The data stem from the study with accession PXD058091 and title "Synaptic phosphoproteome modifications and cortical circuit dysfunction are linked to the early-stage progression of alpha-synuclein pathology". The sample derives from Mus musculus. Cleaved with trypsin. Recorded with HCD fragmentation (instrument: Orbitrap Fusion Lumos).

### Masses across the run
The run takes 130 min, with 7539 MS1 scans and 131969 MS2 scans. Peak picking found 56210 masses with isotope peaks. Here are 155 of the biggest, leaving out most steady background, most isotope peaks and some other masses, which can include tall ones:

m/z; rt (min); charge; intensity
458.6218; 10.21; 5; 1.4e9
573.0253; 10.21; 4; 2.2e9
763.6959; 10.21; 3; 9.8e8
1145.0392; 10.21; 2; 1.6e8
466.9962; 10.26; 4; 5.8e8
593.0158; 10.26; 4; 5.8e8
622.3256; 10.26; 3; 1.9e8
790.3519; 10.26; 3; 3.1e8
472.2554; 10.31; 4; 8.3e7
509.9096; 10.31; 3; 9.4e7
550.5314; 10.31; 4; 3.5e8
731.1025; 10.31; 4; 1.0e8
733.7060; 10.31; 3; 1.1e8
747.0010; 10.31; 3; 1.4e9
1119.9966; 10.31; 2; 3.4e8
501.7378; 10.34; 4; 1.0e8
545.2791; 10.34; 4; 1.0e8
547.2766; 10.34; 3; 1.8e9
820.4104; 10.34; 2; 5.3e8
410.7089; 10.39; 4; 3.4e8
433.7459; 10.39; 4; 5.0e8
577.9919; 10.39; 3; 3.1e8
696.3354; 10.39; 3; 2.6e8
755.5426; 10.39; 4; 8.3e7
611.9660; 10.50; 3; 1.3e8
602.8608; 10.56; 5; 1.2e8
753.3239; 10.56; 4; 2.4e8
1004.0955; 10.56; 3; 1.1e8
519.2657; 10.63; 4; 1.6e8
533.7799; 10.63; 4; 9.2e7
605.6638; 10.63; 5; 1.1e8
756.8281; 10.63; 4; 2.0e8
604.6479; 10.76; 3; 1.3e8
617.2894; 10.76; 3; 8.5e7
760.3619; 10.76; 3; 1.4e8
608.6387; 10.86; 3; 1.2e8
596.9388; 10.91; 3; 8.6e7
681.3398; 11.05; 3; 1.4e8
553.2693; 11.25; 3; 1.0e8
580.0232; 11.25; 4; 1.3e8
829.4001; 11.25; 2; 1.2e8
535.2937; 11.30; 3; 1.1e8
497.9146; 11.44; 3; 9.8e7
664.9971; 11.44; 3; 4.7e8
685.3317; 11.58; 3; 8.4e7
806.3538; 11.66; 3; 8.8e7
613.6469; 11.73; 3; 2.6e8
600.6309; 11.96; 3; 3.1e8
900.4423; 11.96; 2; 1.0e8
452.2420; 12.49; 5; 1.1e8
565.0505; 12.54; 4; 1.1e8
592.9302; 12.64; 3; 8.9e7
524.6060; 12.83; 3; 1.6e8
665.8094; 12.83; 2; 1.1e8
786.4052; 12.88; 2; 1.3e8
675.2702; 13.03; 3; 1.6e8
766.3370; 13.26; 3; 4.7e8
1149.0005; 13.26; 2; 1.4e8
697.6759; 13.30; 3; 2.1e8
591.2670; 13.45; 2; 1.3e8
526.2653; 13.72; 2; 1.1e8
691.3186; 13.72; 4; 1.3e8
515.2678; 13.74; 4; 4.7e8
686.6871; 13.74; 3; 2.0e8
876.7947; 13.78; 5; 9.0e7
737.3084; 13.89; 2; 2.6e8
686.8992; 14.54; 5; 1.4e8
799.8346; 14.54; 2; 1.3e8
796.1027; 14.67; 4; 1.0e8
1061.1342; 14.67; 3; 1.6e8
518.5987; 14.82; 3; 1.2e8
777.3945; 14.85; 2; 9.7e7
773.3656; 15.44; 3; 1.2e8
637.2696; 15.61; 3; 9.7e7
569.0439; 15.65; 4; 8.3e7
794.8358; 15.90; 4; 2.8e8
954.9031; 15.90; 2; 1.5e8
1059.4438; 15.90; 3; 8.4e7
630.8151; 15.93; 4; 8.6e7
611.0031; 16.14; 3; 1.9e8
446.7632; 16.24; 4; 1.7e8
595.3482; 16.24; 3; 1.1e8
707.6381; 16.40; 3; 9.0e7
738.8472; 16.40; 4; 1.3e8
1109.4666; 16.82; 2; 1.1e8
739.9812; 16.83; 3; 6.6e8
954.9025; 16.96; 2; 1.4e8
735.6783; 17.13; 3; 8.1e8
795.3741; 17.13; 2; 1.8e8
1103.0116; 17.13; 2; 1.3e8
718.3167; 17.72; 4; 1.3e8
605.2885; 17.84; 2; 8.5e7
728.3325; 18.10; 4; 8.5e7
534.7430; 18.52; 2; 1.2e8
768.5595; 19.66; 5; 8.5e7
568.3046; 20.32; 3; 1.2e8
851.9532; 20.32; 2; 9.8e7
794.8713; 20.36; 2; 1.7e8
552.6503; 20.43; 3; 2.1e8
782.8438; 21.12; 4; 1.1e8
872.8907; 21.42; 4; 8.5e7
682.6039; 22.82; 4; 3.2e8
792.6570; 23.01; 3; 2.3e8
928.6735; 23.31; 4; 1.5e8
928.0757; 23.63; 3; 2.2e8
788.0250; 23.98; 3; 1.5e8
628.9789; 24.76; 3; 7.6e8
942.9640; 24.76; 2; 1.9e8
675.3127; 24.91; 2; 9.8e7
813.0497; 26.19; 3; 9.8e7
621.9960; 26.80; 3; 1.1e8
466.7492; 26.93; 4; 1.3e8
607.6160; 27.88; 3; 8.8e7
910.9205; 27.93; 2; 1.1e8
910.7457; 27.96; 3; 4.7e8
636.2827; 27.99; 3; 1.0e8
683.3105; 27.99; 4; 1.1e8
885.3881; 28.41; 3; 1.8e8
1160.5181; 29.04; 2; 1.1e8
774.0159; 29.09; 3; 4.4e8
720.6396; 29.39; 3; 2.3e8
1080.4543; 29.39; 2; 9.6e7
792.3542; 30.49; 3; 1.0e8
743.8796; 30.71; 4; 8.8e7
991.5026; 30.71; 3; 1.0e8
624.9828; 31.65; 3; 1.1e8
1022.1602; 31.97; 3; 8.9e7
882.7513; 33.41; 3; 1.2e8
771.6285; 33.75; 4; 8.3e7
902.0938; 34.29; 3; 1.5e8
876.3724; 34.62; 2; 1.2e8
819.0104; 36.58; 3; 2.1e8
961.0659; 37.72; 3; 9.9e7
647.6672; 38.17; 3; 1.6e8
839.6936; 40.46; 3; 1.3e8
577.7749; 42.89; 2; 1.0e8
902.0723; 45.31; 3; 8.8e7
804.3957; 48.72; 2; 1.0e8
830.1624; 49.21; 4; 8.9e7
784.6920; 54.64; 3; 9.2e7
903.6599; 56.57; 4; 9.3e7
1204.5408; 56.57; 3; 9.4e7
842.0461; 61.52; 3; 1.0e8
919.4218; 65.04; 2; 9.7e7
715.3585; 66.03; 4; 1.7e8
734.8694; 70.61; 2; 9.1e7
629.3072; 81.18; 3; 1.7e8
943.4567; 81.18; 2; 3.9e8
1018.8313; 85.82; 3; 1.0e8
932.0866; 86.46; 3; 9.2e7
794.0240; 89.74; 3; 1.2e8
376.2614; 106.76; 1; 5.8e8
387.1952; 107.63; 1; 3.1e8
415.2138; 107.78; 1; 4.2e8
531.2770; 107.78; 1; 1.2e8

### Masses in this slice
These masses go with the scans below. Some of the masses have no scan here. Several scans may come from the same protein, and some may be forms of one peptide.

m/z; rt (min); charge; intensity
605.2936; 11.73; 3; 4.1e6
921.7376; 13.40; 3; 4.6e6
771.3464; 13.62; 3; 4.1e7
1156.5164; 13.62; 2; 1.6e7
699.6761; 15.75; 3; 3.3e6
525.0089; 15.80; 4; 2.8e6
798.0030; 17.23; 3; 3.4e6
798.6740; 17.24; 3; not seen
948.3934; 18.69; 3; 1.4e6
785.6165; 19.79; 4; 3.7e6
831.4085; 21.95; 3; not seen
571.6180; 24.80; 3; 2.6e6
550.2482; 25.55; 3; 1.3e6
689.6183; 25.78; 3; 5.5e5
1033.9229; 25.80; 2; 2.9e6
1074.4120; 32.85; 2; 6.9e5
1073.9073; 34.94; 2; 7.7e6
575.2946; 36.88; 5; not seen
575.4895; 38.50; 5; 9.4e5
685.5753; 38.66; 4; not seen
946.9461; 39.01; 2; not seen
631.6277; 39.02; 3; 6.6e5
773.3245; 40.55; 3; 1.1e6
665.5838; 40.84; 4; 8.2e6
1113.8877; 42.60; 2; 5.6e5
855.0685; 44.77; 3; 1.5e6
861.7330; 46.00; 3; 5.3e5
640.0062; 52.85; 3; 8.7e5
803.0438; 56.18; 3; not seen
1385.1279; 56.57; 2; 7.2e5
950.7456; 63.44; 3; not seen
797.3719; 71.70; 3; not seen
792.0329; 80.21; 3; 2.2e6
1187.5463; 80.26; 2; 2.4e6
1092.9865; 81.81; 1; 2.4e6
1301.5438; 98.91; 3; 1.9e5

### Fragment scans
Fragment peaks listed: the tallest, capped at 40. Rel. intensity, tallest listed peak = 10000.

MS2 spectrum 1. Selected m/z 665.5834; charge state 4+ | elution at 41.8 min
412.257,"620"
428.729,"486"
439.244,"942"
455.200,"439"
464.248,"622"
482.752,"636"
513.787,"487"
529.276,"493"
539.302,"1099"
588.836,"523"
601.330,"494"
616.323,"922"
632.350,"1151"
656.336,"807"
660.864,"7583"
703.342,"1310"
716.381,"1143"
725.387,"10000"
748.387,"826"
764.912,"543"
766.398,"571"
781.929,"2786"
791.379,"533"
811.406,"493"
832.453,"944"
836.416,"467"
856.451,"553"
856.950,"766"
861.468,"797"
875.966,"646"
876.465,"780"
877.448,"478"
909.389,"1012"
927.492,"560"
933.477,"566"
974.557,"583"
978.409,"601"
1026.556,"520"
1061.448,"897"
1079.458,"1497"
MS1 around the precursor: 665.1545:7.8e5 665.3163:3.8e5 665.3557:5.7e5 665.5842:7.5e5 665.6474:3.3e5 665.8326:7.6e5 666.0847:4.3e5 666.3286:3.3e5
Matches: {"RNS(ph)VGSLDSTIEGSVISSPRPHQR": "toss-up", "RNSVGS(ph)LDSTIEGSVISSPRPHQR": "long shot"}
Matched peaks (best match):
  439.244 y7^2+
  455.200 b8^2+
  539.302 y9^2+
  588.836 y10^2+
  632.350 y11^2+
  660.864 y12^2+
  716.381 y13-H2O^2+
  725.387 y13^2+
  781.929 y14^2+
  811.406 b8-H3PO4
  832.453 y15^2+
  875.966 y16^2+
  876.465 y16^2+ 13C
  909.389 b8
  933.477 y17^2+
  978.409 b9-H2O
  1079.458 b10-H2O

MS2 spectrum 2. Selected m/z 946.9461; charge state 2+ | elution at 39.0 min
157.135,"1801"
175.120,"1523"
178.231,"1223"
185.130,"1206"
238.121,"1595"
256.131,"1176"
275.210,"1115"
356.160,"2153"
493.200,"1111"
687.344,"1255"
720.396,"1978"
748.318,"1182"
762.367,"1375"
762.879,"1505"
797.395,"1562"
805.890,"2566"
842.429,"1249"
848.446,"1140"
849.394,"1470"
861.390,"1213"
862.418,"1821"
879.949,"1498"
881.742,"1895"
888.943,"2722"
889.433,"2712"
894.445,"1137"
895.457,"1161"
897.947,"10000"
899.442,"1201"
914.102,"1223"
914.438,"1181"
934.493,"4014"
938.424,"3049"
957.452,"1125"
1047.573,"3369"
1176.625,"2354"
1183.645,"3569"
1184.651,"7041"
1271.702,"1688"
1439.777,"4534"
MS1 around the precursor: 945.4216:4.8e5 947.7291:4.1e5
Matches: {"ALSDS(ph)YELSTDLQDKK": "likely", "ALS(ph)DSYELSTDLQDKK": "long shot"}
Matched peaks (best match):
  157.135 a2
  185.130 b2
  275.210 y2
  748.318 b7-H3PO4
  762.367 y13-H3PO4^2+
  805.890 y14-H3PO4^2+
  862.418 y15-H3PO4^2+
  897.947 parent-H3PO4^2+
  934.493 y8
  938.424 parent-NH3^2+
  1047.573 y9
  1176.625 y10

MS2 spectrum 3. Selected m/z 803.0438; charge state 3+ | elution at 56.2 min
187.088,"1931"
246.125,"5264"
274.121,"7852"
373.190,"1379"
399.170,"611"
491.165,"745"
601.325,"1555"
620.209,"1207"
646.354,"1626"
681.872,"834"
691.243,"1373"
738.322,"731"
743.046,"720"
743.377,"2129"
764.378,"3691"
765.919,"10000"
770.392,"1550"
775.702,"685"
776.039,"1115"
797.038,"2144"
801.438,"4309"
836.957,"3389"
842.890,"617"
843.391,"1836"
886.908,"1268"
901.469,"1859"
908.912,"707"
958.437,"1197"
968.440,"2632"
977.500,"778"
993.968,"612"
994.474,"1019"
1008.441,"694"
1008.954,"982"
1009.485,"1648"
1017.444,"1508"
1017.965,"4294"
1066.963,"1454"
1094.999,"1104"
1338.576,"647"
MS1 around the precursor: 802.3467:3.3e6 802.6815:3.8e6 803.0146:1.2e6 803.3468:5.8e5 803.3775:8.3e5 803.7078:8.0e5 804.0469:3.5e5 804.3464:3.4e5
Matches: {"QYS(ph)M(ox)EAAPAAPFRPSQGFLSR": "likely", "QY(ph)SM(ox)EAAPAAPFRPSQGFLSR": "long shot"}
Matched peaks (best match):
  274.121 b2-H2O
  646.354 y11^2+
  681.872 y12^2+
  765.919 y14^2+
  797.038 parent-H2O^3+
  801.438 y15^2+
  836.957 y16^2+
  901.469 y17^2+

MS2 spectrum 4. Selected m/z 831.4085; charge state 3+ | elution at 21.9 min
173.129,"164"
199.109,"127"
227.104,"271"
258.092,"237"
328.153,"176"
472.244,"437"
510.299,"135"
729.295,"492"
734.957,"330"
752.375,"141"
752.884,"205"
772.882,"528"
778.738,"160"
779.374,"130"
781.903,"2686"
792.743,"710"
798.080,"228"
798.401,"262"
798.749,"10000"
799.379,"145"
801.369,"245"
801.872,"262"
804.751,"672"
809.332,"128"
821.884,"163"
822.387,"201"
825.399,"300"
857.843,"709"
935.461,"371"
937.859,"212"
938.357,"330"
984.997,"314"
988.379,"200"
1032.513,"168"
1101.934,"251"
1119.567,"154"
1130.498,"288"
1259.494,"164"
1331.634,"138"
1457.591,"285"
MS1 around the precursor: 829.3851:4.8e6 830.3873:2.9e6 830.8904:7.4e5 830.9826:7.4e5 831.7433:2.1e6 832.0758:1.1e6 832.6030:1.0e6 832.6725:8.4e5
Matches: {"RTVS(ph)VPVEGRPHGEHEYHLGR": "toss-up", "RT(ph)VSVPVEGRPHGEHEYHLGR": "long shot"}
Matched peaks (best match):
  772.882 y13^2+
  779.374 y20^3+
  798.749 parent-H3PO4^3+
  825.399 parent-H2O^3+
  935.461 y16^2+
  984.997 y17^2+
  1119.567 y20-H3PO4^2+
  1331.634 y11

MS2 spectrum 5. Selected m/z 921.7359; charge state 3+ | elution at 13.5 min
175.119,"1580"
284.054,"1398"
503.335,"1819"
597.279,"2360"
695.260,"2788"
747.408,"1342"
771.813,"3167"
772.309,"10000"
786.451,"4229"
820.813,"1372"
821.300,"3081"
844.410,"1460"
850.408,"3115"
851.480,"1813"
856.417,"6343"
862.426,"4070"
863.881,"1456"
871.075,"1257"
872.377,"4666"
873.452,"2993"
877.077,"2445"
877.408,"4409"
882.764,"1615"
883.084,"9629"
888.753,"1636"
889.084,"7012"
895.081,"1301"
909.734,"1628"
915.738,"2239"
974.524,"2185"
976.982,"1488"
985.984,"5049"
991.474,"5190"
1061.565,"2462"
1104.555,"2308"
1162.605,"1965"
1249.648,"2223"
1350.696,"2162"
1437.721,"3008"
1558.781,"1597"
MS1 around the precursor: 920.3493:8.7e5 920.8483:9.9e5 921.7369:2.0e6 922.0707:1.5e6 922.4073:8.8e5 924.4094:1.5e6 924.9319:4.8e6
Matches: {"GAS(ph)RSSS(ph)PGAGGGHSTSTSTSPATTLQR": "long shot", "GASRS(ph)SS(ph)PGAGGGHSTSTSTSPATTLQR": "long shot", "GASRSS(ph)S(ph)PGAGGGHSTSTSTSPATTLQR": "long shot", "GAS(ph)RS(ph)SSPGAGGGHSTSTSTSPATTLQR": "long shot"}
Matched peaks (best match):
  175.119 y1
  695.260 b7-H3PO4
  786.451 y7
  889.084 parent-H3PO4^3+
  915.738 parent-H2O^3+
  974.524 y9
  976.982 y21-H2O^2+
  985.984 y21^2+
  1061.565 y10
  1162.605 y11
  1249.648 y12
  1350.696 y13
  1437.721 y14

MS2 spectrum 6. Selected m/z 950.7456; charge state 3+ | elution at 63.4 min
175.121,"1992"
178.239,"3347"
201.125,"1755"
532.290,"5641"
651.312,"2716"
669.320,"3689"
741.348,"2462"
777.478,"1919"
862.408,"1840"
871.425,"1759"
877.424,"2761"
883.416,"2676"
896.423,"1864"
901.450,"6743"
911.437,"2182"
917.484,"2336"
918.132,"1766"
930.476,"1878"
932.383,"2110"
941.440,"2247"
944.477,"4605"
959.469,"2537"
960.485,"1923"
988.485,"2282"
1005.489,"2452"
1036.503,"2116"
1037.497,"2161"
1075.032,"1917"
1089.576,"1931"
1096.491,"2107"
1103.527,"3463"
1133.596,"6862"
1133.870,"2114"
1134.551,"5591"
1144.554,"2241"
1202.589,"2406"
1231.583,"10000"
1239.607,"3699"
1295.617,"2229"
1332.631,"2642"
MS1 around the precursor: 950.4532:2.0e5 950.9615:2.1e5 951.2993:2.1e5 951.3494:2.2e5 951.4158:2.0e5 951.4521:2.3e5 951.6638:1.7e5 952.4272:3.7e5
Matches: {"TVS(ph)VEGDAPGSDLS(ph)TAVDSPGSQPPYR selected as M+1": "long shot", "TVS(ph)VEGDAPGS(ph)DLSTAVDSPGSQPPYR selected as M+1": "long shot", "TVS(ph)VEGDAPGSDLST(ph)AVDSPGSQPPYR selected as M+1": "long shot", "TVSVEGDAPGS(ph)DLS(ph)TAVDSPGSQPPYR selected as M+1": "long shot"}
Matched peaks (best match):
  175.121 y1
  201.125 b2
  532.290 y4
  741.348 b8-H3PO4
  901.450 y8
  988.485 y9
  1103.527 y10
  1202.589 y11

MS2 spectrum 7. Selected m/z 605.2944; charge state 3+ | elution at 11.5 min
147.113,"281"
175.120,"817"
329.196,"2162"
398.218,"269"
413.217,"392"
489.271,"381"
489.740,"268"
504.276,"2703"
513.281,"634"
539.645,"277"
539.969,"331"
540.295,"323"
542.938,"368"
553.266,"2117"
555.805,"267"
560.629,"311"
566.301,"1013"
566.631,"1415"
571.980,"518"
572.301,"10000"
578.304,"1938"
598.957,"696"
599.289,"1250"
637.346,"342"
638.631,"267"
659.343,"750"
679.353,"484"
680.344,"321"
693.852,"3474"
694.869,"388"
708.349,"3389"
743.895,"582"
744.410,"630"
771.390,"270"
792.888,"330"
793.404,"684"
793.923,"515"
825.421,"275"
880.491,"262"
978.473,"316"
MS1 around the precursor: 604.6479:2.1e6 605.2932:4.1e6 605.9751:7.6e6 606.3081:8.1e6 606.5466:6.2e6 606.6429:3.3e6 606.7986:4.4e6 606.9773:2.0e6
Matches: {"GELHRDPLGARDS(ph)PGR selected as M+1": "likely"}
Matched peaks:
  175.120 y1
  329.196 y3
  398.218 y4-H3PO4
  504.276 y10-H3PO4^2+
  542.938 y14^3+
  553.266 y10^2+
  572.301 parent-H3PO4^3+
  598.957 parent-H2O^3+
  599.289 parent-NH3^3+
  659.343 b12^2+
  693.852 b13-H3PO4^2+
  708.349 b6

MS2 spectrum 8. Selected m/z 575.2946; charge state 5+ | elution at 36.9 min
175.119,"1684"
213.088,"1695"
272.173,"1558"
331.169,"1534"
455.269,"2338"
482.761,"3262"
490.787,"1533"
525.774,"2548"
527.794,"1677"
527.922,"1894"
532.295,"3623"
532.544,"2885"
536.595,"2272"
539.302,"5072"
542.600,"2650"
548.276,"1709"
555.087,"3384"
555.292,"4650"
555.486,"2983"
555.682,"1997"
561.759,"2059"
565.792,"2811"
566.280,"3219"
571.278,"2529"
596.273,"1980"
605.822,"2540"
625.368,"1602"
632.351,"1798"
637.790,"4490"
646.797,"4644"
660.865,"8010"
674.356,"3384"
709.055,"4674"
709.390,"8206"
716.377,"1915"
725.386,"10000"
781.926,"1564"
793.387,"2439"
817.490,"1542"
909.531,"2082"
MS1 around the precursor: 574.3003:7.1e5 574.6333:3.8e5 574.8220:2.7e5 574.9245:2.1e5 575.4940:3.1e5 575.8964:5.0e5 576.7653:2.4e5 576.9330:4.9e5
Matches: {"GRRNS(ph)VGSLDSTIEGSVISSPRPHQR": "likely", "GRRNSVGS(ph)LDSTIEGSVISSPRPHQR": "long shot"}
Matched peaks (best match):
  175.119 y1
  482.761 y8^2+
  539.302 y9^2+
  561.759 b10^2+
  596.273 b11-H2O^2+
  632.351 y11^2+
  646.797 b12-H2O^2+
  660.865 y12^2+
  709.390 b7-H3PO4
  716.377 y13-H2O^2+
  725.386 y13^2+
  781.926 y14^2+

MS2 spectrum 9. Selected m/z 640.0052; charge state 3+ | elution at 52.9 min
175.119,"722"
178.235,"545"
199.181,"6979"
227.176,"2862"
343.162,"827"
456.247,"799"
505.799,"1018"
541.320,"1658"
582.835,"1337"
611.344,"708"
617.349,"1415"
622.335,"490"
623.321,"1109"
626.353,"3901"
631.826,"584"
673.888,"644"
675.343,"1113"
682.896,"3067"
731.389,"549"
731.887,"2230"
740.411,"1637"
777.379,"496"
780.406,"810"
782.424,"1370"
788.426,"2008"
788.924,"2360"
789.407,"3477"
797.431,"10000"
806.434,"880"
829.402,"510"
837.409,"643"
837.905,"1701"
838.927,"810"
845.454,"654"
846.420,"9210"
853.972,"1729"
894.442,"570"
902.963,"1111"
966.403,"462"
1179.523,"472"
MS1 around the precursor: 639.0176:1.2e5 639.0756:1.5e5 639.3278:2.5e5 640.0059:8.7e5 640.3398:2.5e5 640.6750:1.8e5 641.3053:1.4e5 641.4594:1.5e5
Matches: {"LLNDIST(ph)ALRNPNIQR": "near certain"}
Matched peaks:
  175.119 y1
  199.181 a2
  227.176 b2
  343.162 internal LND
  456.247 b4
  505.799 y8^2+
  541.320 y9^2+
  582.835 y10-H3PO4^2+
  623.321 y10-NH3^2+
  626.353 y11-H3PO4^2+
  631.826 y10^2+
  675.343 y11^2+
  682.896 y12-H3PO4^2+
  731.887 y12^2+
  740.411 y13-H3PO4^2+
  789.407 y13^2+
  797.431 y14-H3PO4^2+
  837.409 y14-H2O^2+
  837.905 y14-NH3^2+
  846.420 y14^2+
  853.972 y15-H3PO4^2+
  894.442 y15-NH3^2+
  902.963 y15^2+

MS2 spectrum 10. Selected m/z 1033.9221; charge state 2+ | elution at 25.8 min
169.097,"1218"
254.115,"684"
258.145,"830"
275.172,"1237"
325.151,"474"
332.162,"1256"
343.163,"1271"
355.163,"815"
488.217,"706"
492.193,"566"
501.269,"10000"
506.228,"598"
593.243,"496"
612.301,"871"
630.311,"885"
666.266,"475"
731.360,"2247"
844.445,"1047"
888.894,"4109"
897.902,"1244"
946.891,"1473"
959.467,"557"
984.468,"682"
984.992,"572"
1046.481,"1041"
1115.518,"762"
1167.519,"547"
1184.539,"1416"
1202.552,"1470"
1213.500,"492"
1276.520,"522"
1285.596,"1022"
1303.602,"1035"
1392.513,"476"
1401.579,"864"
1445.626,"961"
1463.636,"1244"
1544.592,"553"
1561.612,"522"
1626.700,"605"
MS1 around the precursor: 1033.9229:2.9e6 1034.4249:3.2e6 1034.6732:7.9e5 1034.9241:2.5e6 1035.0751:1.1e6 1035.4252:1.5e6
Matches: {"SSPAYC(cam)TSS(ph)SDITEPEQK": "toss-up", "SSPAYC(cam)TSSS(ph)DITEPEQK": "toss-up"}
Matched peaks (best match):
  169.097 internal PA
  254.115 b3-H2O
  258.145 y2-NH3
  275.172 y2
  325.151 b4-H2O
  332.162 internal PAY
  343.163 b4
  355.163 internal PEQ
  488.217 b5-H2O
  492.193 internal PAYC(cam)
  501.269 y4
  506.228 b5
  593.243 internal PAYC(cam)T
  612.301 y5-H2O
  630.311 y5
  666.266 b6
  731.360 y6
  844.445 y7
  897.902 y16-H3PO4^2+
  946.891 y16^2+
  959.467 y8
  1115.518 y10-H3PO4
  1202.552 y11-H3PO4
  1213.500 y10
  1303.602 y12-H3PO4
  1401.579 y12
  1463.636 y13-H3PO4
  1544.592 y13-NH3
  1561.612 y13
  1626.700 y14-H3PO4

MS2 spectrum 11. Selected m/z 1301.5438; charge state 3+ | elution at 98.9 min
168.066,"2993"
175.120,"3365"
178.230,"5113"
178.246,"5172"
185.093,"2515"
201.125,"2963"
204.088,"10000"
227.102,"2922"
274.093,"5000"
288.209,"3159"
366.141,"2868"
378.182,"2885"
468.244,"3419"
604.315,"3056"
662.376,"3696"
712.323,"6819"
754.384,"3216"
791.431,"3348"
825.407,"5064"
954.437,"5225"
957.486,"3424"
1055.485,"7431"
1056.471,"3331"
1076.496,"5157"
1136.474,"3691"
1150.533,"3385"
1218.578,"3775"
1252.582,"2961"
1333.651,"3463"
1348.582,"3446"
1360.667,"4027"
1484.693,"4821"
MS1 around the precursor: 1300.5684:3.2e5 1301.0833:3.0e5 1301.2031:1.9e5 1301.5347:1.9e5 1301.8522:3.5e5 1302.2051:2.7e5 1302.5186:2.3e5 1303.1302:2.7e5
Matches: {"GLPYGGSC(cam)GGGIDGGGSS(ph)VTTS(ph)GEFSNDITELEDSFSK selected as M+1": "long shot", "GLPYGGSC(cam)GGGIDGGGS(ph)SVTTS(ph)GEFSNDITELEDSFSK selected as M+1": "long shot", "GLPYGGSC(cam)GGGIDGGGS(ph)S(ph)VTTSGEFSNDITELEDSFSK selected as M+1": "long shot", "GLPYGGSC(cam)GGGIDGGGSS(ph)VTT(ph)SGEFSNDITELEDSFSK selected as M+1": "long shot"}
Matched peaks (best match):
  468.244 y4
  712.323 y6
  825.407 y7
  954.437 y8
  1055.485 y9
  1076.496 b12
  1484.693 y13

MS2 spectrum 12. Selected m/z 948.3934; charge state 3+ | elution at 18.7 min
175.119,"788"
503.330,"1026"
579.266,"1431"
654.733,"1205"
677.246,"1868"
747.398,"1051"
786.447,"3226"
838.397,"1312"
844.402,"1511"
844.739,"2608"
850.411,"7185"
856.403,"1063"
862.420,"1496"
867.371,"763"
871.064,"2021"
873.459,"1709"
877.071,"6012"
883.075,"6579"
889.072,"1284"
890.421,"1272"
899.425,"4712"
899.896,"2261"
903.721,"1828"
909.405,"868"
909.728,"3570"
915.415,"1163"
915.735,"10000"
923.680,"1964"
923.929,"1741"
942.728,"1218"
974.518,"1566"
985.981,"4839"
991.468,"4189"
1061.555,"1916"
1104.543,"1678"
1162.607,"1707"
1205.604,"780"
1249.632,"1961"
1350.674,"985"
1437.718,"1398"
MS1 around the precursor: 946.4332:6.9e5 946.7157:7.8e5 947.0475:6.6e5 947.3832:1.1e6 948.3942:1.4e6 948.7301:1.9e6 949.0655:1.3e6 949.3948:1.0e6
Matches: {"GAS(ph)RS(ph)SS(ph)PGAGGGHSTSTSTSPATTLQR": "toss-up", "GAS(ph)RSS(ph)S(ph)PGAGGGHSTSTSTSPATTLQR": "long shot", "GASRS(ph)S(ph)S(ph)PGAGGGHSTSTSTSPATTLQR": "long shot", "GAS(ph)RS(ph)S(ph)SPGAGGGHSTSTSTSPATTLQR": "long shot"}
Matched peaks (best match):
  175.119 y1
  654.733 b14-H3PO4^2+
  786.447 y7
  974.518 y9
  985.981 y21^2+
  1061.555 y10
  1162.607 y11
  1249.632 y12
  1350.674 y13
  1437.718 y14

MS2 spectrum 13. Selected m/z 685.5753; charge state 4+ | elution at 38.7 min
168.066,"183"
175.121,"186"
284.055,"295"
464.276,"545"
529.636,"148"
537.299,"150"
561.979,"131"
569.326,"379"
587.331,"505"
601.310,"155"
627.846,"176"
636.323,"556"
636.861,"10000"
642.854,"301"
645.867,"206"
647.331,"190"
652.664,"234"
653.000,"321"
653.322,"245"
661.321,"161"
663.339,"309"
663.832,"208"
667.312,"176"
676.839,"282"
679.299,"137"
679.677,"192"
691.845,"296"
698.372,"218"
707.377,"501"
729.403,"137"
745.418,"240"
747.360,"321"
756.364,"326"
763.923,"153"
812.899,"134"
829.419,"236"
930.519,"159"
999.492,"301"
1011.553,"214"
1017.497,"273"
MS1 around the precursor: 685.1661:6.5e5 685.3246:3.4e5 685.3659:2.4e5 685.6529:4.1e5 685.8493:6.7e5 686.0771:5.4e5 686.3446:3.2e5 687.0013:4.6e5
Matches: {"RNSVGSLDSTIEGS(ph)VISS(ph)PRPHQR": "toss-up", "RNSVGSLDSTIEGSVIS(ph)S(ph)PRPHQR": "long shot", "RNSVGSLDSTIEGS(ph)VIS(ph)SPRPHQR": "long shot"}
Matched peaks (best match):
  175.121 y1
  537.299 y4
  601.310 b6
  663.339 y11-H3PO4^2+
  691.845 y12-H3PO4^2+
  756.364 y13-H3PO4^2+
  812.899 y14-H3PO4^2+
  829.419 b8
  999.492 b10-H2O
  1017.497 b10

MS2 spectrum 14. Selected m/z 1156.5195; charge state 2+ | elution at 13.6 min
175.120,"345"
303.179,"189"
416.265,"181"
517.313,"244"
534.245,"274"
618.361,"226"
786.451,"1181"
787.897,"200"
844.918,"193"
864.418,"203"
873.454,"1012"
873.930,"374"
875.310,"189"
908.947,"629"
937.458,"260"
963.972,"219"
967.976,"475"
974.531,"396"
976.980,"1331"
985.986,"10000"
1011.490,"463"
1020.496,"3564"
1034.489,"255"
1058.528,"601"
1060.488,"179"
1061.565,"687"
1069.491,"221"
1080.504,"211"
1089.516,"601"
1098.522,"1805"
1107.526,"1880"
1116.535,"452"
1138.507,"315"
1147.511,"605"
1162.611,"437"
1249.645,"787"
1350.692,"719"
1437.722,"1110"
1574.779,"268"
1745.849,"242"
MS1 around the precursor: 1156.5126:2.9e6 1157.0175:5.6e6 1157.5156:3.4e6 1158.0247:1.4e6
Matches: {"SSS(ph)PGAGGGHSTSTSTSPATTLQR": "very likely"}
Matched peaks:
  175.120 y1
  303.179 y2
  416.265 y3
  517.313 y4
  618.361 y5
  786.451 y7
  787.897 y15^2+
  844.918 y17^2+
  864.418 y18-H2O^2+
  875.310 b10
  908.947 y19^2+
  937.458 y20^2+
  974.531 y9
  976.980 y21-H2O^2+
  985.986 y21^2+
  1020.496 y22-H3PO4^2+
  1060.488 y22-H2O^2+
  1061.565 y10
  1069.491 y22^2+
  1107.526 parent-H3PO4^2+
  1147.511 parent-H2O^2+
  1162.611 y11
  1249.645 y12
  1350.692 y13
  1437.722 y14
  1574.779 y15
  1745.849 y18

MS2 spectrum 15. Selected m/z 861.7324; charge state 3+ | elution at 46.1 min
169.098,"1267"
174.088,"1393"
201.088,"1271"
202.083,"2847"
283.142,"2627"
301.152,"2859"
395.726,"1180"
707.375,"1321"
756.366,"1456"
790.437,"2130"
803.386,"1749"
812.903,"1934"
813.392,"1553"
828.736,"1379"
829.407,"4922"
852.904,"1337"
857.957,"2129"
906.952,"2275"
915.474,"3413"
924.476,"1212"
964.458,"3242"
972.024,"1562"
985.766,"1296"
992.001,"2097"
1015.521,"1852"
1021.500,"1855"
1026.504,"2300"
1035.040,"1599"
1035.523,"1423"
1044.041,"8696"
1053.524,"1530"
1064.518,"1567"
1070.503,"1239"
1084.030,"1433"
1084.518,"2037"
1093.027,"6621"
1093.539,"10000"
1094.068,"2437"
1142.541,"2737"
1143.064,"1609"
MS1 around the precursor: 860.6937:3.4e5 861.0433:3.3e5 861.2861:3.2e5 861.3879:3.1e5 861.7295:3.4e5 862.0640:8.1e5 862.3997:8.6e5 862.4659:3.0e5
Matches: {"NSVGSLDSTIEGSVIS(ph)S(ph)PRPHQR": "toss-up", "NSVGSLDSTIEGS(ph)VISS(ph)PRPHQR": "long shot"}
Matched peaks (best match):
  174.088 a2
  202.083 b2
  283.142 b3-H2O
  301.152 b3
  395.726 y6^2+
  756.366 y13-H3PO4^2+
  790.437 y6
  812.903 y14-H3PO4^2+
  906.952 y16-H3PO4^2+
  964.458 y17-H3PO4^2+
  1064.518 y19-H3PO4^2+
  1093.027 y20-H3PO4^2+
  1142.541 b12-H2O

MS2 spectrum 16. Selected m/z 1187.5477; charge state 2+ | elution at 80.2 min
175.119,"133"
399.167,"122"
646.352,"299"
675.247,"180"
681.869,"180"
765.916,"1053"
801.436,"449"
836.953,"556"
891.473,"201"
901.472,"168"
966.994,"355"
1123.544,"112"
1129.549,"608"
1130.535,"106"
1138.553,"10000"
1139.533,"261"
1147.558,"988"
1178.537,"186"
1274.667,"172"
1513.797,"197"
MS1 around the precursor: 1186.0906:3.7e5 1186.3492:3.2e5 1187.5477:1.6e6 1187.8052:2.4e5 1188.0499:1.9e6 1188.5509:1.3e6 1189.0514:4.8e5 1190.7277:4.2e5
Matches: {"(pyro)-QYS(ph)MEAAPAAPFRPSQGFLSR": "very likely"}
Matched peaks:
  175.119 y1
  646.352 y11^2+
  675.247 b6-H3PO4
  681.869 y12^2+
  765.916 y14^2+
  801.436 y15^2+
  836.953 y16^2+
  891.473 y8
  901.472 y17^2+
  966.994 y18^2+
  1138.553 parent-H3PO4^2+
  1178.537 parent-H2O^2+
  1274.667 y11-NH3
  1513.797 y14-NH3

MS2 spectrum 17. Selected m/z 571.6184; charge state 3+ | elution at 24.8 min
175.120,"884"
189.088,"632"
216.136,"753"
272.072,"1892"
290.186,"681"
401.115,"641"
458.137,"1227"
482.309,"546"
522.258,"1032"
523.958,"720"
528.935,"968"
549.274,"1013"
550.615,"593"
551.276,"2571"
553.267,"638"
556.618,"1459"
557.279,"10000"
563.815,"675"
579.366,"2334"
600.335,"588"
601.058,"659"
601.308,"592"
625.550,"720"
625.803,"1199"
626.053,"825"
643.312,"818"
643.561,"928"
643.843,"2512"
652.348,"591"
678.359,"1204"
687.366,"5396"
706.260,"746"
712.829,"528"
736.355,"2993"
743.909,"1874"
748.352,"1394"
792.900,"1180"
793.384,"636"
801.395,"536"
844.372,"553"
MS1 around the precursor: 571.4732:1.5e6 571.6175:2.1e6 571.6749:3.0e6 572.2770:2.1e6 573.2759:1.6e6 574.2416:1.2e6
Matches: {"GALSSSLRDLS(ph)DAGKR": "toss-up", "GALSSS(ph)LRDLSDAGKR": "long shot", "GALSS(ph)SLRDLSDAGKR": "long shot"}
Matched peaks (best match):
  175.120 y1
  216.136 y4^2+
  600.335 y11-H3PO4^2+
  643.843 y12-H3PO4^2+
  687.366 y13-H3PO4^2+
  736.355 y13^2+
  743.909 y14-H3PO4^2+
  792.900 y14^2+

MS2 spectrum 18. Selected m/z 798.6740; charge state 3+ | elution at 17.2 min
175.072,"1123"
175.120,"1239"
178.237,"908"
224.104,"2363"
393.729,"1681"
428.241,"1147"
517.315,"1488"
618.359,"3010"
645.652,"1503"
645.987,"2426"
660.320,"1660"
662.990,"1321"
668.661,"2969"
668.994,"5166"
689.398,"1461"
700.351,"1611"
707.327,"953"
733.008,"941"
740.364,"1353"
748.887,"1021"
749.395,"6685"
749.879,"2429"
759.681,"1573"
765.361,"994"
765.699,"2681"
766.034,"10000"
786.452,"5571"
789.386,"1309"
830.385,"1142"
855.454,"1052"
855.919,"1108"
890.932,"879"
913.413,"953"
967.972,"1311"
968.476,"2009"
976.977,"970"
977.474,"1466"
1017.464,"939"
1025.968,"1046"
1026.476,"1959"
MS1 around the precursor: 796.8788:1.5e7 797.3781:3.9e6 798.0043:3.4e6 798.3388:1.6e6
Matches: {"SSS(ph)PGAGGGHSTSTSTS(ph)PATTLQR selected as M+2": "likely", "SSS(ph)PGAGGGHSTSTS(ph)TSPATTLQR selected as M+2": "long shot"}
Matched peaks (best match):
  175.072 b2
  175.120 y1
  393.729 y7^2+
  428.241 y8-H3PO4^2+
  517.315 y4
  618.359 y5
  689.398 y6
  707.327 y13-NH3^2+
  786.452 y7
  913.413 y18^2+
  976.977 y21-H3PO4^2+
  977.474 y21-H3PO4^2+ 13C
  1017.464 y21-NH3^2+
  1025.968 y21^2+
  1026.476 y21^2+ 13C

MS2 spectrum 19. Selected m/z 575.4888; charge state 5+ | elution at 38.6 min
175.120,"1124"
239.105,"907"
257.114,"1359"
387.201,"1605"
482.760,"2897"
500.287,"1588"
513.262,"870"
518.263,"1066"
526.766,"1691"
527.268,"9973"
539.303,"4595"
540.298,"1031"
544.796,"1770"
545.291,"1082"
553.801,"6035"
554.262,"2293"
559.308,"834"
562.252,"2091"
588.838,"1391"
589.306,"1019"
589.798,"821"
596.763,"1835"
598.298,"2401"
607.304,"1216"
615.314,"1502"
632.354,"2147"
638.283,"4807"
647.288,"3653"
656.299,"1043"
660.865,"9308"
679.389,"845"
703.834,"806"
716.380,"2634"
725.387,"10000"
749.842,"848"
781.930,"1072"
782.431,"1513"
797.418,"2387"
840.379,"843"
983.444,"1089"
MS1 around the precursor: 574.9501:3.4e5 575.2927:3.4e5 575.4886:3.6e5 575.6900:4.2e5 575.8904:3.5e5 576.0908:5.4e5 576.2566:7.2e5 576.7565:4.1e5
Matches: {"GRRN(deam)SVGS(ph)LDSTIEGSVISSPRPHQR": "very likely"}
Matched peaks:
  175.120 y1
  482.760 y8^2+
  513.262 b10-H3PO4^2+
  539.303 y9^2+
  562.252 b10^2+
  588.838 y10^2+
  596.763 b11-H2O^2+
  607.304 b12-H3PO4^2+
  632.354 y11^2+
  647.288 b12-H2O^2+
  660.865 y12^2+
  703.834 b13-H2O^2+
  716.380 y13-H2O^2+
  725.387 y13^2+
  781.930 y14^2+
  782.431 y14^2+ 13C
  840.379 b16-H2O^2+

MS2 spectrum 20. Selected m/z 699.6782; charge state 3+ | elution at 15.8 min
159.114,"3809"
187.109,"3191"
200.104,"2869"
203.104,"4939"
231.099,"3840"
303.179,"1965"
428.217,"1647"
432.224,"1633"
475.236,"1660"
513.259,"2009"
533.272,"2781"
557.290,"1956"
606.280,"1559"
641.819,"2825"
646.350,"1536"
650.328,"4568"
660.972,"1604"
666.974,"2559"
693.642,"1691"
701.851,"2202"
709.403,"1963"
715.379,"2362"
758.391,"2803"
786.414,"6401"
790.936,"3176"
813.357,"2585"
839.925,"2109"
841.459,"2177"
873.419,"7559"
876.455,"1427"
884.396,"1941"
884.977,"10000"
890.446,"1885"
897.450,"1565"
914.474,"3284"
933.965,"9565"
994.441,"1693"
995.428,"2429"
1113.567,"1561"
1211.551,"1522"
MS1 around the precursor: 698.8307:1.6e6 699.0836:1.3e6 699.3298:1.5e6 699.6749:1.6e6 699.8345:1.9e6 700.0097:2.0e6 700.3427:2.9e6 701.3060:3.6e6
Matches: {"TESTYLAEIHRQS(ph)PKEK": "very likely"}
Matched peaks:
  203.104 a2
  231.099 b2
  701.851 y11^2+
  709.403 y12-H3PO4^2+
  758.391 y12^2+
  790.936 y13-H3PO4^2+
  839.925 y13^2+
  841.459 y14-H3PO4^2+
  884.977 y15-H3PO4^2+
  890.446 y14^2+
  933.965 y15^2+

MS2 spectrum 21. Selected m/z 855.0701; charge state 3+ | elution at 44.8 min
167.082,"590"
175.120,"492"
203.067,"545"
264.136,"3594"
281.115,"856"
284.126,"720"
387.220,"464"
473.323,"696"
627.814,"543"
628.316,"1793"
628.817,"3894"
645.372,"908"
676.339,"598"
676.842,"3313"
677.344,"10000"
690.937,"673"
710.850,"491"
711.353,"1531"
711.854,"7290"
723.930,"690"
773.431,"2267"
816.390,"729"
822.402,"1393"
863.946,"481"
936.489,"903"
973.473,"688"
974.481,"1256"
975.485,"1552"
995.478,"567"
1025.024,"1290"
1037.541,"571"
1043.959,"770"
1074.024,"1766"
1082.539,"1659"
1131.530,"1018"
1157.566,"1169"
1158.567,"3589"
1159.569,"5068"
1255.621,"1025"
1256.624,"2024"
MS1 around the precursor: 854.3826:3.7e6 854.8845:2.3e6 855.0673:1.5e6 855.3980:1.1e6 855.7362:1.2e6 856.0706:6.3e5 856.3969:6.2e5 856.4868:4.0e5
Matches: {"DSVN(deam)GTLARS(ph)SLEDTYGAGDGLKR": "very likely"}
Matched peaks:
  175.120 y1
  203.067 b2
  284.126 b3-H2O
  387.220 y8^2+
  473.323 y4
  645.372 y6
  773.431 y8
  822.402 parent-H3PO4^3+
  936.489 y9
  1025.024 y20-H3PO4^2+
  1037.541 y10
  1074.024 y20^2+
  1082.539 y21-H3PO4^2+
  1131.530 y21^2+

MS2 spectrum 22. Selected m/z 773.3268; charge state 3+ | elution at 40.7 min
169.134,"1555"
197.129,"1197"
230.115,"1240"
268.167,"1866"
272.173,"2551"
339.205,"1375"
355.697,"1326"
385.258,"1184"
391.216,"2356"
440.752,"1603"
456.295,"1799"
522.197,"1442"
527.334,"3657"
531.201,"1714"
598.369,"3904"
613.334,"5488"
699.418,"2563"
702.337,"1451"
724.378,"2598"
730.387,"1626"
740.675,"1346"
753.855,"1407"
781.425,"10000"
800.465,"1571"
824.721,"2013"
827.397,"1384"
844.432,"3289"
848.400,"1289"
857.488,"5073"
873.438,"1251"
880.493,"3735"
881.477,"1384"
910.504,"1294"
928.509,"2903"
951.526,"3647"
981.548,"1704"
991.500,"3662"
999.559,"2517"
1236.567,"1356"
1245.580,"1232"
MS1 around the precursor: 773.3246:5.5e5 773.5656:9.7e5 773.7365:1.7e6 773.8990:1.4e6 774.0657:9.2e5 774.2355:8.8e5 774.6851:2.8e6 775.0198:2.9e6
Matches: {"ETRHS(ph)WDS(ph)PAFNNDVVQR": "toss-up", "ET(ph)RHSWDS(ph)PAFNNDVVQR": "long shot"}
Matched peaks (best match):
  531.201 b8-H3PO4^2+
  730.387 y6
  827.397 y7-NH3
  844.432 y7
  991.500 y8

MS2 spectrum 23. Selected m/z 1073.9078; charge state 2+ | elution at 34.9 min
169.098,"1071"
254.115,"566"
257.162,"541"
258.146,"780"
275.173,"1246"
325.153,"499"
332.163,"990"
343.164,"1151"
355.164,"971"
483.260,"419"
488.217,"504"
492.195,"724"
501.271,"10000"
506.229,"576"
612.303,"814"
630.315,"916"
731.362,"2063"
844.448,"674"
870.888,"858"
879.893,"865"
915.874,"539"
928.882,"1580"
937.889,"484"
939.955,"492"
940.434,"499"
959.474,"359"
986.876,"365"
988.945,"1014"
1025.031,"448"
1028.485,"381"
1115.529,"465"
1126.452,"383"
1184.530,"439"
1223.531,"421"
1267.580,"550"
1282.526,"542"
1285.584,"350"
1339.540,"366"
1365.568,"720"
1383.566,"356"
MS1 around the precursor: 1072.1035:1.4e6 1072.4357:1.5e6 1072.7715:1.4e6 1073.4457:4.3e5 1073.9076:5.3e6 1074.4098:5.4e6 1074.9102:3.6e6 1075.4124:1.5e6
Matches: {"SSPAYC(cam)TS(ph)SS(ph)DITEPEQK": "toss-up", "SSPAYC(cam)TS(ph)S(ph)SDITEPEQK": "long shot"}
Matched peaks (best match):
  169.098 internal PA
  254.115 b3-H2O
  257.162 y2-H2O
  258.146 y2-NH3
  275.173 y2
  325.153 b4-H2O
  332.163 internal PAY
  343.164 b4
  355.164 internal PEQ
  483.260 y4-H2O
  488.217 b5-H2O
  492.195 internal PAYC(cam)
  501.271 y4
  506.229 b5
  612.303 y5-H2O
  630.315 y5
  731.362 y6
  844.448 y7
  937.889 y16-H3PO4^2+
  959.474 y8
  986.876 y16^2+
  1115.529 y10-H3PO4
  1282.526 y11-H3PO4
  1383.566 y12-H3PO4

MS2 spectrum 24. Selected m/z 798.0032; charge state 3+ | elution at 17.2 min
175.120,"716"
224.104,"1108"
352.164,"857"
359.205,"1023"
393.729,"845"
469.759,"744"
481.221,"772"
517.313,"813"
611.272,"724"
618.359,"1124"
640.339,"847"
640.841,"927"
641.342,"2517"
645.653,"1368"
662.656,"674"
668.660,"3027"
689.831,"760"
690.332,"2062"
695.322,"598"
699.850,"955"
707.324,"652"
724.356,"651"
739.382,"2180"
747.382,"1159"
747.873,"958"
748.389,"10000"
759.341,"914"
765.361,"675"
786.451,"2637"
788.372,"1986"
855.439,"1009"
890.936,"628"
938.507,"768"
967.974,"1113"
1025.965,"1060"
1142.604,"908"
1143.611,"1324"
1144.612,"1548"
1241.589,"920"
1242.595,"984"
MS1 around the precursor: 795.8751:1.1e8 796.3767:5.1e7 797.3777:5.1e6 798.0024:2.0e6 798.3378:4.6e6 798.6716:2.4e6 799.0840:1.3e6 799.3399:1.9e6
Matches: {"SSS(ph)PGAGGGHSTSTSTS(ph)PATTLQR": "long shot", "S(ph)SSPGAGGGHSTSTSTS(ph)PATTLQR": "long shot", "SS(ph)SPGAGGGHSTSTSTS(ph)PATTLQR": "long shot", "SSS(ph)PGAGGGHSTSTS(ph)TSPATTLQR": "long shot"}
Matched peaks (best match):
  175.120 y1
  393.729 y7^2+
  517.313 y4
  618.359 y5
  707.324 y13-NH3^2+
  759.341 y14^2+
  786.451 y7
  1025.965 y21^2+
  1144.612 y11-H3PO4

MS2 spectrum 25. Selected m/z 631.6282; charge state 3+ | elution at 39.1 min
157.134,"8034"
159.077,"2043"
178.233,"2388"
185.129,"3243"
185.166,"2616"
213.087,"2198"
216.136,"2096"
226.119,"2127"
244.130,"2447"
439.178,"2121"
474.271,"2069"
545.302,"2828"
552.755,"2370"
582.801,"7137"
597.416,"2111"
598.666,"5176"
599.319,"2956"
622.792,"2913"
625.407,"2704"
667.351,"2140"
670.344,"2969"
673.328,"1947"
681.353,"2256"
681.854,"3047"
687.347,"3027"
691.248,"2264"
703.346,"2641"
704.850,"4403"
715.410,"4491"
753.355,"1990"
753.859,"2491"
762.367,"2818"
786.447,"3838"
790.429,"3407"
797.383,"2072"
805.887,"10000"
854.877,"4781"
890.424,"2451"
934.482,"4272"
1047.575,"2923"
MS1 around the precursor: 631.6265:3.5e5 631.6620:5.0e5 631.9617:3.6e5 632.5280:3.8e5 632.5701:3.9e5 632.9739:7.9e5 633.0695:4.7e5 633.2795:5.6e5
Matches: {"ALSDS(ph)YELSTDLQDKK": "very likely"}
Matched peaks:
  157.134 a2
  185.129 b2
  670.344 y11^2+
  704.850 y12-H3PO4^2+
  762.367 y13-H3PO4^2+
  805.887 y14-H3PO4^2+
  854.877 y14^2+
  934.482 y8
  1047.575 y9

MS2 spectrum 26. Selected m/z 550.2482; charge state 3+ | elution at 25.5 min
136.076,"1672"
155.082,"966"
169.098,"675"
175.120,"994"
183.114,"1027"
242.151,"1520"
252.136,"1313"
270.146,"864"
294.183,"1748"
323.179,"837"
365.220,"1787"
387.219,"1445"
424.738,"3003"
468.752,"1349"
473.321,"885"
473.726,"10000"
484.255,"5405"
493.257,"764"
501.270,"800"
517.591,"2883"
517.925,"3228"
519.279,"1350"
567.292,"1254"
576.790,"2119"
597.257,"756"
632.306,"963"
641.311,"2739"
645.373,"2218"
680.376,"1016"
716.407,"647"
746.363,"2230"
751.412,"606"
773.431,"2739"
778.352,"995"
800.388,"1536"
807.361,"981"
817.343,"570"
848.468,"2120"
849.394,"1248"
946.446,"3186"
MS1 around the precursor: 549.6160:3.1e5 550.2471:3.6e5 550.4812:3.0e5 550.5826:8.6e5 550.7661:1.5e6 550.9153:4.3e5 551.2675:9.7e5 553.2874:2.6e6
Relative to scan 21, this peptide measures about 914.47 Da lighter. Recurring here: scan 21's y1, y4, y6, y8 and y8^2+.
Matches: {"S(ph)SLEDTYGAGDGLKR": "toss-up", "SS(ph)LEDTYGAGDGLKR": "toss-up"}
Matched peaks (best match):
  136.076 Imm-Y
  175.120 y1
  270.146 b3-H3PO4
  387.219 y8^2+
  468.752 y9^2+
  473.321 y4
  517.591 parent-H3PO4^3+
  517.925 parent-H3PO4^3+ 13C
  519.279 y10^2+
  576.790 y11^2+
  632.306 y12-H2O^2+
  641.311 y12^2+
  645.373 y6
  716.407 y7
  773.431 y8

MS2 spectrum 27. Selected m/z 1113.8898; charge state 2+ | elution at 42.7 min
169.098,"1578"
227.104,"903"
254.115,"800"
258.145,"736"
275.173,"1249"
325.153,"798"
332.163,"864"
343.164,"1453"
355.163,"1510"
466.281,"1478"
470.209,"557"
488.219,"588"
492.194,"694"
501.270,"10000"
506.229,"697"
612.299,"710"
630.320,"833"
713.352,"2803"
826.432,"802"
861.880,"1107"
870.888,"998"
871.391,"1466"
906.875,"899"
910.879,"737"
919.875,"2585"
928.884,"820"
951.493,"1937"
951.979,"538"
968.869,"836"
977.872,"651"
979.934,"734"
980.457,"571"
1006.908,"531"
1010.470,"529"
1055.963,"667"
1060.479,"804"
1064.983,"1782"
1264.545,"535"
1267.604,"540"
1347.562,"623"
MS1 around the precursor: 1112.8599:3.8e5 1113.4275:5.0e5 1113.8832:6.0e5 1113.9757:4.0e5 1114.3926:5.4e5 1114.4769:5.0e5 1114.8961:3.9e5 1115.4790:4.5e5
Matches: {"SSPAYC(cam)TS(ph)S(ph)SDIT(ph)EPEQK": "long shot", "SSPAYC(cam)TS(ph)SS(ph)DIT(ph)EPEQK": "long shot", "SSPAYC(cam)TSS(ph)S(ph)DIT(ph)EPEQK": "long shot", "SSPAYC(cam)T(ph)S(ph)SSDIT(ph)EPEQK": "long shot"}
Matched peaks (best match):
  169.098 internal PA
  227.104 internal EP
  254.115 b3-H2O
  258.145 y2-NH3
  275.173 y2
  325.153 b4-H2O
  332.163 internal PAY
  343.164 b4
  355.163 internal PEQ
  488.219 b5-H2O
  492.194 internal PAYC(cam)
  501.270 y4
  506.229 b5
  612.299 y5-H2O
  630.320 y5
  713.352 y6-H3PO4
  826.432 y7-H3PO4
  977.872 y16-H3PO4^2+

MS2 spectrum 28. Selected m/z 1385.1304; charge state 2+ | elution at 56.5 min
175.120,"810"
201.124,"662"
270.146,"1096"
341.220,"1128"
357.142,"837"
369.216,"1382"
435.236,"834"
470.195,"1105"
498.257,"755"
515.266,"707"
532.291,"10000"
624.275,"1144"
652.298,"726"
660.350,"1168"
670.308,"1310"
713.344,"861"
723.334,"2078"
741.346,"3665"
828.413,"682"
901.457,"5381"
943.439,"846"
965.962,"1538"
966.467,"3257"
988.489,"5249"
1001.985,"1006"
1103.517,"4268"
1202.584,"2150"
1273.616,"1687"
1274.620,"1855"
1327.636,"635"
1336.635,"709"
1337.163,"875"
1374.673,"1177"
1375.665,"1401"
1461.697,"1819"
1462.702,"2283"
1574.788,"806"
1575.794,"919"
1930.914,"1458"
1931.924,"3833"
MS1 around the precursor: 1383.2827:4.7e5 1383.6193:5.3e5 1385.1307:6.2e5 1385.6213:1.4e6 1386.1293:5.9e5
Matches: {"TVS(ph)VEGDAPGSDLSTAVDSPGSQPPYR": "very likely", "T(ph)VSVEGDAPGSDLSTAVDSPGSQPPYR": "long shot"}
Matched peaks (best match):
  175.120 y1
  201.124 b2
  270.146 b3-H3PO4
  357.142 internal PGSD
  369.216 b4-H3PO4
  435.236 y3
  498.257 b5-H3PO4
  515.266 y4-NH3
  532.291 y4
  660.350 y5
  670.308 b7-H3PO4
  741.346 b8-H3PO4
  901.457 y8
  965.962 y19^2+
  966.467 y19^2+ 13C
  988.489 y9
  1103.517 y10
  1202.584 y11
  1273.616 y12
  1274.620 y12 13C
  1374.673 y13
  1375.665 y13 13C
  1461.697 y14
  1462.702 y14 13C
  1574.788 y15
  1575.794 y15 13C
  1930.914 y19

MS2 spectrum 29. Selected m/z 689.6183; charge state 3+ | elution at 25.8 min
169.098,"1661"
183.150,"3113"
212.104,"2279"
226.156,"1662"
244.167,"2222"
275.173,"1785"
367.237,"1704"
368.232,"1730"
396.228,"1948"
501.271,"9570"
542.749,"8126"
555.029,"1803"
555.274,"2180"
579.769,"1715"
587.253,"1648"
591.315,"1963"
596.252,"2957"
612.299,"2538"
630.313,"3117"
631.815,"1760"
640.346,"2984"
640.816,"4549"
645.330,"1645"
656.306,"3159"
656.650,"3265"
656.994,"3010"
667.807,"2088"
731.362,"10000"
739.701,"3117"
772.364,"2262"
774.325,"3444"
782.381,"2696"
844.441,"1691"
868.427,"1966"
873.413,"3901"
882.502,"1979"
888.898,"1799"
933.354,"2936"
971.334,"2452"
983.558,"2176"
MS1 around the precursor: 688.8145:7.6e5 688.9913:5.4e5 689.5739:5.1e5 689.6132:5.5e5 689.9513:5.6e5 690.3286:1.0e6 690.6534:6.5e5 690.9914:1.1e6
Matches: {"SS(ph)PAYC(cam)TSSSDITEPEQK": "toss-up", "S(ph)SPAYC(cam)TSSSDITEPEQK": "long shot", "SSPAYC(cam)TS(ph)SSDITEPEQK": "long shot", "SSPAYC(cam)TSS(ph)SDITEPEQK": "long shot"}
Matched peaks (best match):
  275.173 y2
  501.271 y4
  612.299 y5-H2O
  630.313 y5
  731.362 y6
  844.441 y7

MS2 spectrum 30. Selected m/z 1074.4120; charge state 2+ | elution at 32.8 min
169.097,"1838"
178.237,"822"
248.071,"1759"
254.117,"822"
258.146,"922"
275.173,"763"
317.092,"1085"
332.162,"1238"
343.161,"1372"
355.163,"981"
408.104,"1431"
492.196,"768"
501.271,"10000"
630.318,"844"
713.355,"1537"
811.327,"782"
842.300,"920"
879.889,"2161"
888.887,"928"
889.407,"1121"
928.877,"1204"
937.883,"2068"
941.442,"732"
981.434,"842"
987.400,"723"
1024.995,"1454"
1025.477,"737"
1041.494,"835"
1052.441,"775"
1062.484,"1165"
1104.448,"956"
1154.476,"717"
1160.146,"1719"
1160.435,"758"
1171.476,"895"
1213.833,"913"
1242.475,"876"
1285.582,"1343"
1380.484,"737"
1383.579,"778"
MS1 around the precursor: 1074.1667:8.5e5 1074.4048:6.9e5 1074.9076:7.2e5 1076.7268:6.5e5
Matches: {"SSPAYC(cam)TS(ph)SSDIT(ph)EPEQK selected as M+1": "long shot", "SSPAYC(cam)TSSS(ph)DIT(ph)EPEQK selected as M+1": "long shot", "SSPAYC(cam)TSS(ph)SDIT(ph)EPEQK selected as M+1": "long shot", "SSPAYC(cam)T(ph)SSSDIT(ph)EPEQK selected as M+1": "long shot"}
Matched peaks (best match):
  169.097 internal PA
  254.117 b3-H2O
  258.146 y2-NH3
  275.173 y2
  332.162 internal PAY
  343.161 b4
  355.163 internal PEQ
  492.196 internal PAYC(cam)
  501.271 y4
  630.318 y5
  713.355 y6-H3PO4
  811.327 y6
  937.883 y16-H3PO4^2+
  941.442 y8-H3PO4
  1380.484 y11
  1383.579 y12-H3PO4

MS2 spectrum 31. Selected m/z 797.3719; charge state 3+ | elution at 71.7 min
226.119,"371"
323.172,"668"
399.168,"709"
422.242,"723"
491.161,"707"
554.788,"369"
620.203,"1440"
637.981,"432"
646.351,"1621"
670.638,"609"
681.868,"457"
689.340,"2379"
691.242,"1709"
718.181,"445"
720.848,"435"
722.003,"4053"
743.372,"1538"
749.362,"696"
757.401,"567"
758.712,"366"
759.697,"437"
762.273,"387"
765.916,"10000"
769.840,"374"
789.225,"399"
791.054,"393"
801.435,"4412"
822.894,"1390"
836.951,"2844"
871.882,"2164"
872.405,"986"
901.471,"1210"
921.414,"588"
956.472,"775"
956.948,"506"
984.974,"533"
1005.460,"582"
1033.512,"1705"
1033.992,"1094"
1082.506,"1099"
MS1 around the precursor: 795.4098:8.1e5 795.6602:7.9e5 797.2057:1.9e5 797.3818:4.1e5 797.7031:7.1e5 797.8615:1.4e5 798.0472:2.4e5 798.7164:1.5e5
Against scan 16, the neutral mass is about 16.01 Da heavier. Recurring here: that scan's y11^2+, y12^2+, y14^2+, y15^2+, y16^2+ and y17^2+.
Matches: {"(pyro)-QYS(ph)M(ox)EAAPAAPFRPSQGFLSR": "very likely"}
Matched peaks:
  491.161 b4-H3PO4
  620.203 b5-H3PO4
  646.351 y11^2+
  681.868 y12^2+
  691.242 b6-H3PO4
  718.181 b5
  757.401 y14-NH3^2+
  762.273 b7-H3PO4
  765.916 y14^2+
  789.225 b6
  801.435 y15^2+
  836.951 y16^2+
  901.471 y17^2+

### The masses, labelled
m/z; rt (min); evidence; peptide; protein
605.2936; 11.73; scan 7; GELHRDPLGARDS(ph)PGR selected as M+1 (uncertain); Iqsec2, if the peptide is right
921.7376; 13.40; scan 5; GAS(ph)RSSS(ph)PGAGGGHSTSTSTSPATTLQR (only a guess); Iqsec2, if the peptide is right
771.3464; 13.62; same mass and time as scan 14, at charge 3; SSS(ph)PGAGGGHSTSTSTSPATTLQR; Iqsec2
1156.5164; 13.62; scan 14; SSS(ph)PGAGGGHSTSTSTSPATTLQR; Iqsec2
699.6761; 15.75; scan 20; TESTYLAEIHRQS(ph)PKEK; Gramd1b
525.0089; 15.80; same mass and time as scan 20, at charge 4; TESTYLAEIHRQS(ph)PKEK; Gramd1b
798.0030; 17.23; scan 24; SSS(ph)PGAGGGHSTSTSTS(ph)PATTLQR (only a guess); Iqsec2, if the peptide is right
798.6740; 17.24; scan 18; SSS(ph)PGAGGGHSTSTSTS(ph)PATTLQR selected as M+2 (uncertain); Iqsec2, if the peptide is right
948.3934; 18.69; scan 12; GAS(ph)RS(ph)SS(ph)PGAGGGHSTSTSTSPATTLQR (site uncertain); Iqsec2
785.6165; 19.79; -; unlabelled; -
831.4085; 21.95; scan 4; RTVS(ph)VPVEGRPHGEHEYHLGR (site uncertain); Syngap1
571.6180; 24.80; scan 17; GALSSSLRDLS(ph)DAGKR (site uncertain); Iqsec2
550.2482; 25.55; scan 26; S(ph)SLEDTYGAGDGLKR (site uncertain); Iqsec2
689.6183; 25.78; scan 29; SS(ph)PAYC(cam)TSSSDITEPEQK (only a guess); Syngap1, if the peptide is right
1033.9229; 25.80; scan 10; SSPAYC(cam)TSS(ph)SDITEPEQK (site uncertain); Syngap1
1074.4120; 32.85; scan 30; SSPAYC(cam)TS(ph)SSDIT(ph)EPEQK selected as M+1 (site uncertain); Syngap1
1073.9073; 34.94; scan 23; SSPAYC(cam)TS(ph)SS(ph)DITEPEQK (site uncertain); Syngap1
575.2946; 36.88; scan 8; GRRNS(ph)VGSLDSTIEGSVISSPRPHQR (site uncertain); Iqsec2
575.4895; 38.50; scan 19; GRRN(deam)SVGS(ph)LDSTIEGSVISSPRPHQR; Iqsec2
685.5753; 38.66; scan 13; RNSVGSLDSTIEGS(ph)VISS(ph)PRPHQR (site uncertain); Iqsec2
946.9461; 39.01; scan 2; ALSDS(ph)YELSTDLQDKK (site uncertain); Iqsec2
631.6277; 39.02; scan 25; ALSDS(ph)YELSTDLQDKK; Iqsec2
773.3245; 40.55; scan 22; ETRHS(ph)WDS(ph)PAFNNDVVQR (only a guess); Iqsec2, if the peptide is right
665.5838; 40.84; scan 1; RNS(ph)VGSLDSTIEGSVISSPRPHQR (site uncertain); Iqsec2
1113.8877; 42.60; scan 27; SSPAYC(cam)TS(ph)S(ph)SDIT(ph)EPEQK (only a guess); Syngap1, if the peptide is right
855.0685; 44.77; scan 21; DSVN(deam)GTLARS(ph)SLEDTYGAGDGLKR; Iqsec2
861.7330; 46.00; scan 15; NSVGSLDSTIEGSVIS(ph)S(ph)PRPHQR (site uncertain); Iqsec2
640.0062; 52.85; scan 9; LLNDIST(ph)ALRNPNIQR; Syngap1
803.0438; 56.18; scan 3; QYS(ph)M(ox)EAAPAAPFRPSQGFLSR (site uncertain); Syngap1
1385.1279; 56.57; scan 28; TVS(ph)VEGDAPGSDLSTAVDSPGSQPPYR (site uncertain); a variant or close relative of Iqsec2
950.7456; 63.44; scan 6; TVS(ph)VEGDAPGSDLS(ph)TAVDSPGSQPPYR selected as M+1 (only a guess); a variant or close relative of Iqsec2, if the peptide is right
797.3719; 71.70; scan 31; (pyro)-QYS(ph)M(ox)EAAPAAPFRPSQGFLSR; Syngap1
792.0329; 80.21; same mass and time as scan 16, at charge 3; (pyro)-QYS(ph)MEAAPAAPFRPSQGFLSR; Syngap1
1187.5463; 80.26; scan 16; (pyro)-QYS(ph)MEAAPAAPFRPSQGFLSR; Syngap1
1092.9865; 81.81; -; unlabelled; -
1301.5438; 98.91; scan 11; GLPYGGSC(cam)GGGIDGGGSS(ph)VTTS(ph)GEFSNDITELEDSFSK selected as M+1 (only a guess); Iqsec2, if the peptide is right

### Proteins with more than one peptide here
- Scans 1, 2, 8, 12, 13, 14, 15, 17, 19, 21, 25, 26 and 28: 10 peptides of IQ motif and SEC7 domain-containing protein 2 (Iqsec2, Q5DU25) or of its close relatives. Scans 5, 6, 7, 11, 18, 22 and 24 may belong here too.
- Scans 3, 4, 9, 10, 16, 23, 30 and 31: 4 peptides of Ras/Rap GTPase-activating protein SynGAP (Syngap1, F6SEU4). These scans cover residues 84-104, 115-135, 717-732 and 816-833 of its 1340 residues. Scans 27 and 29 may belong here too.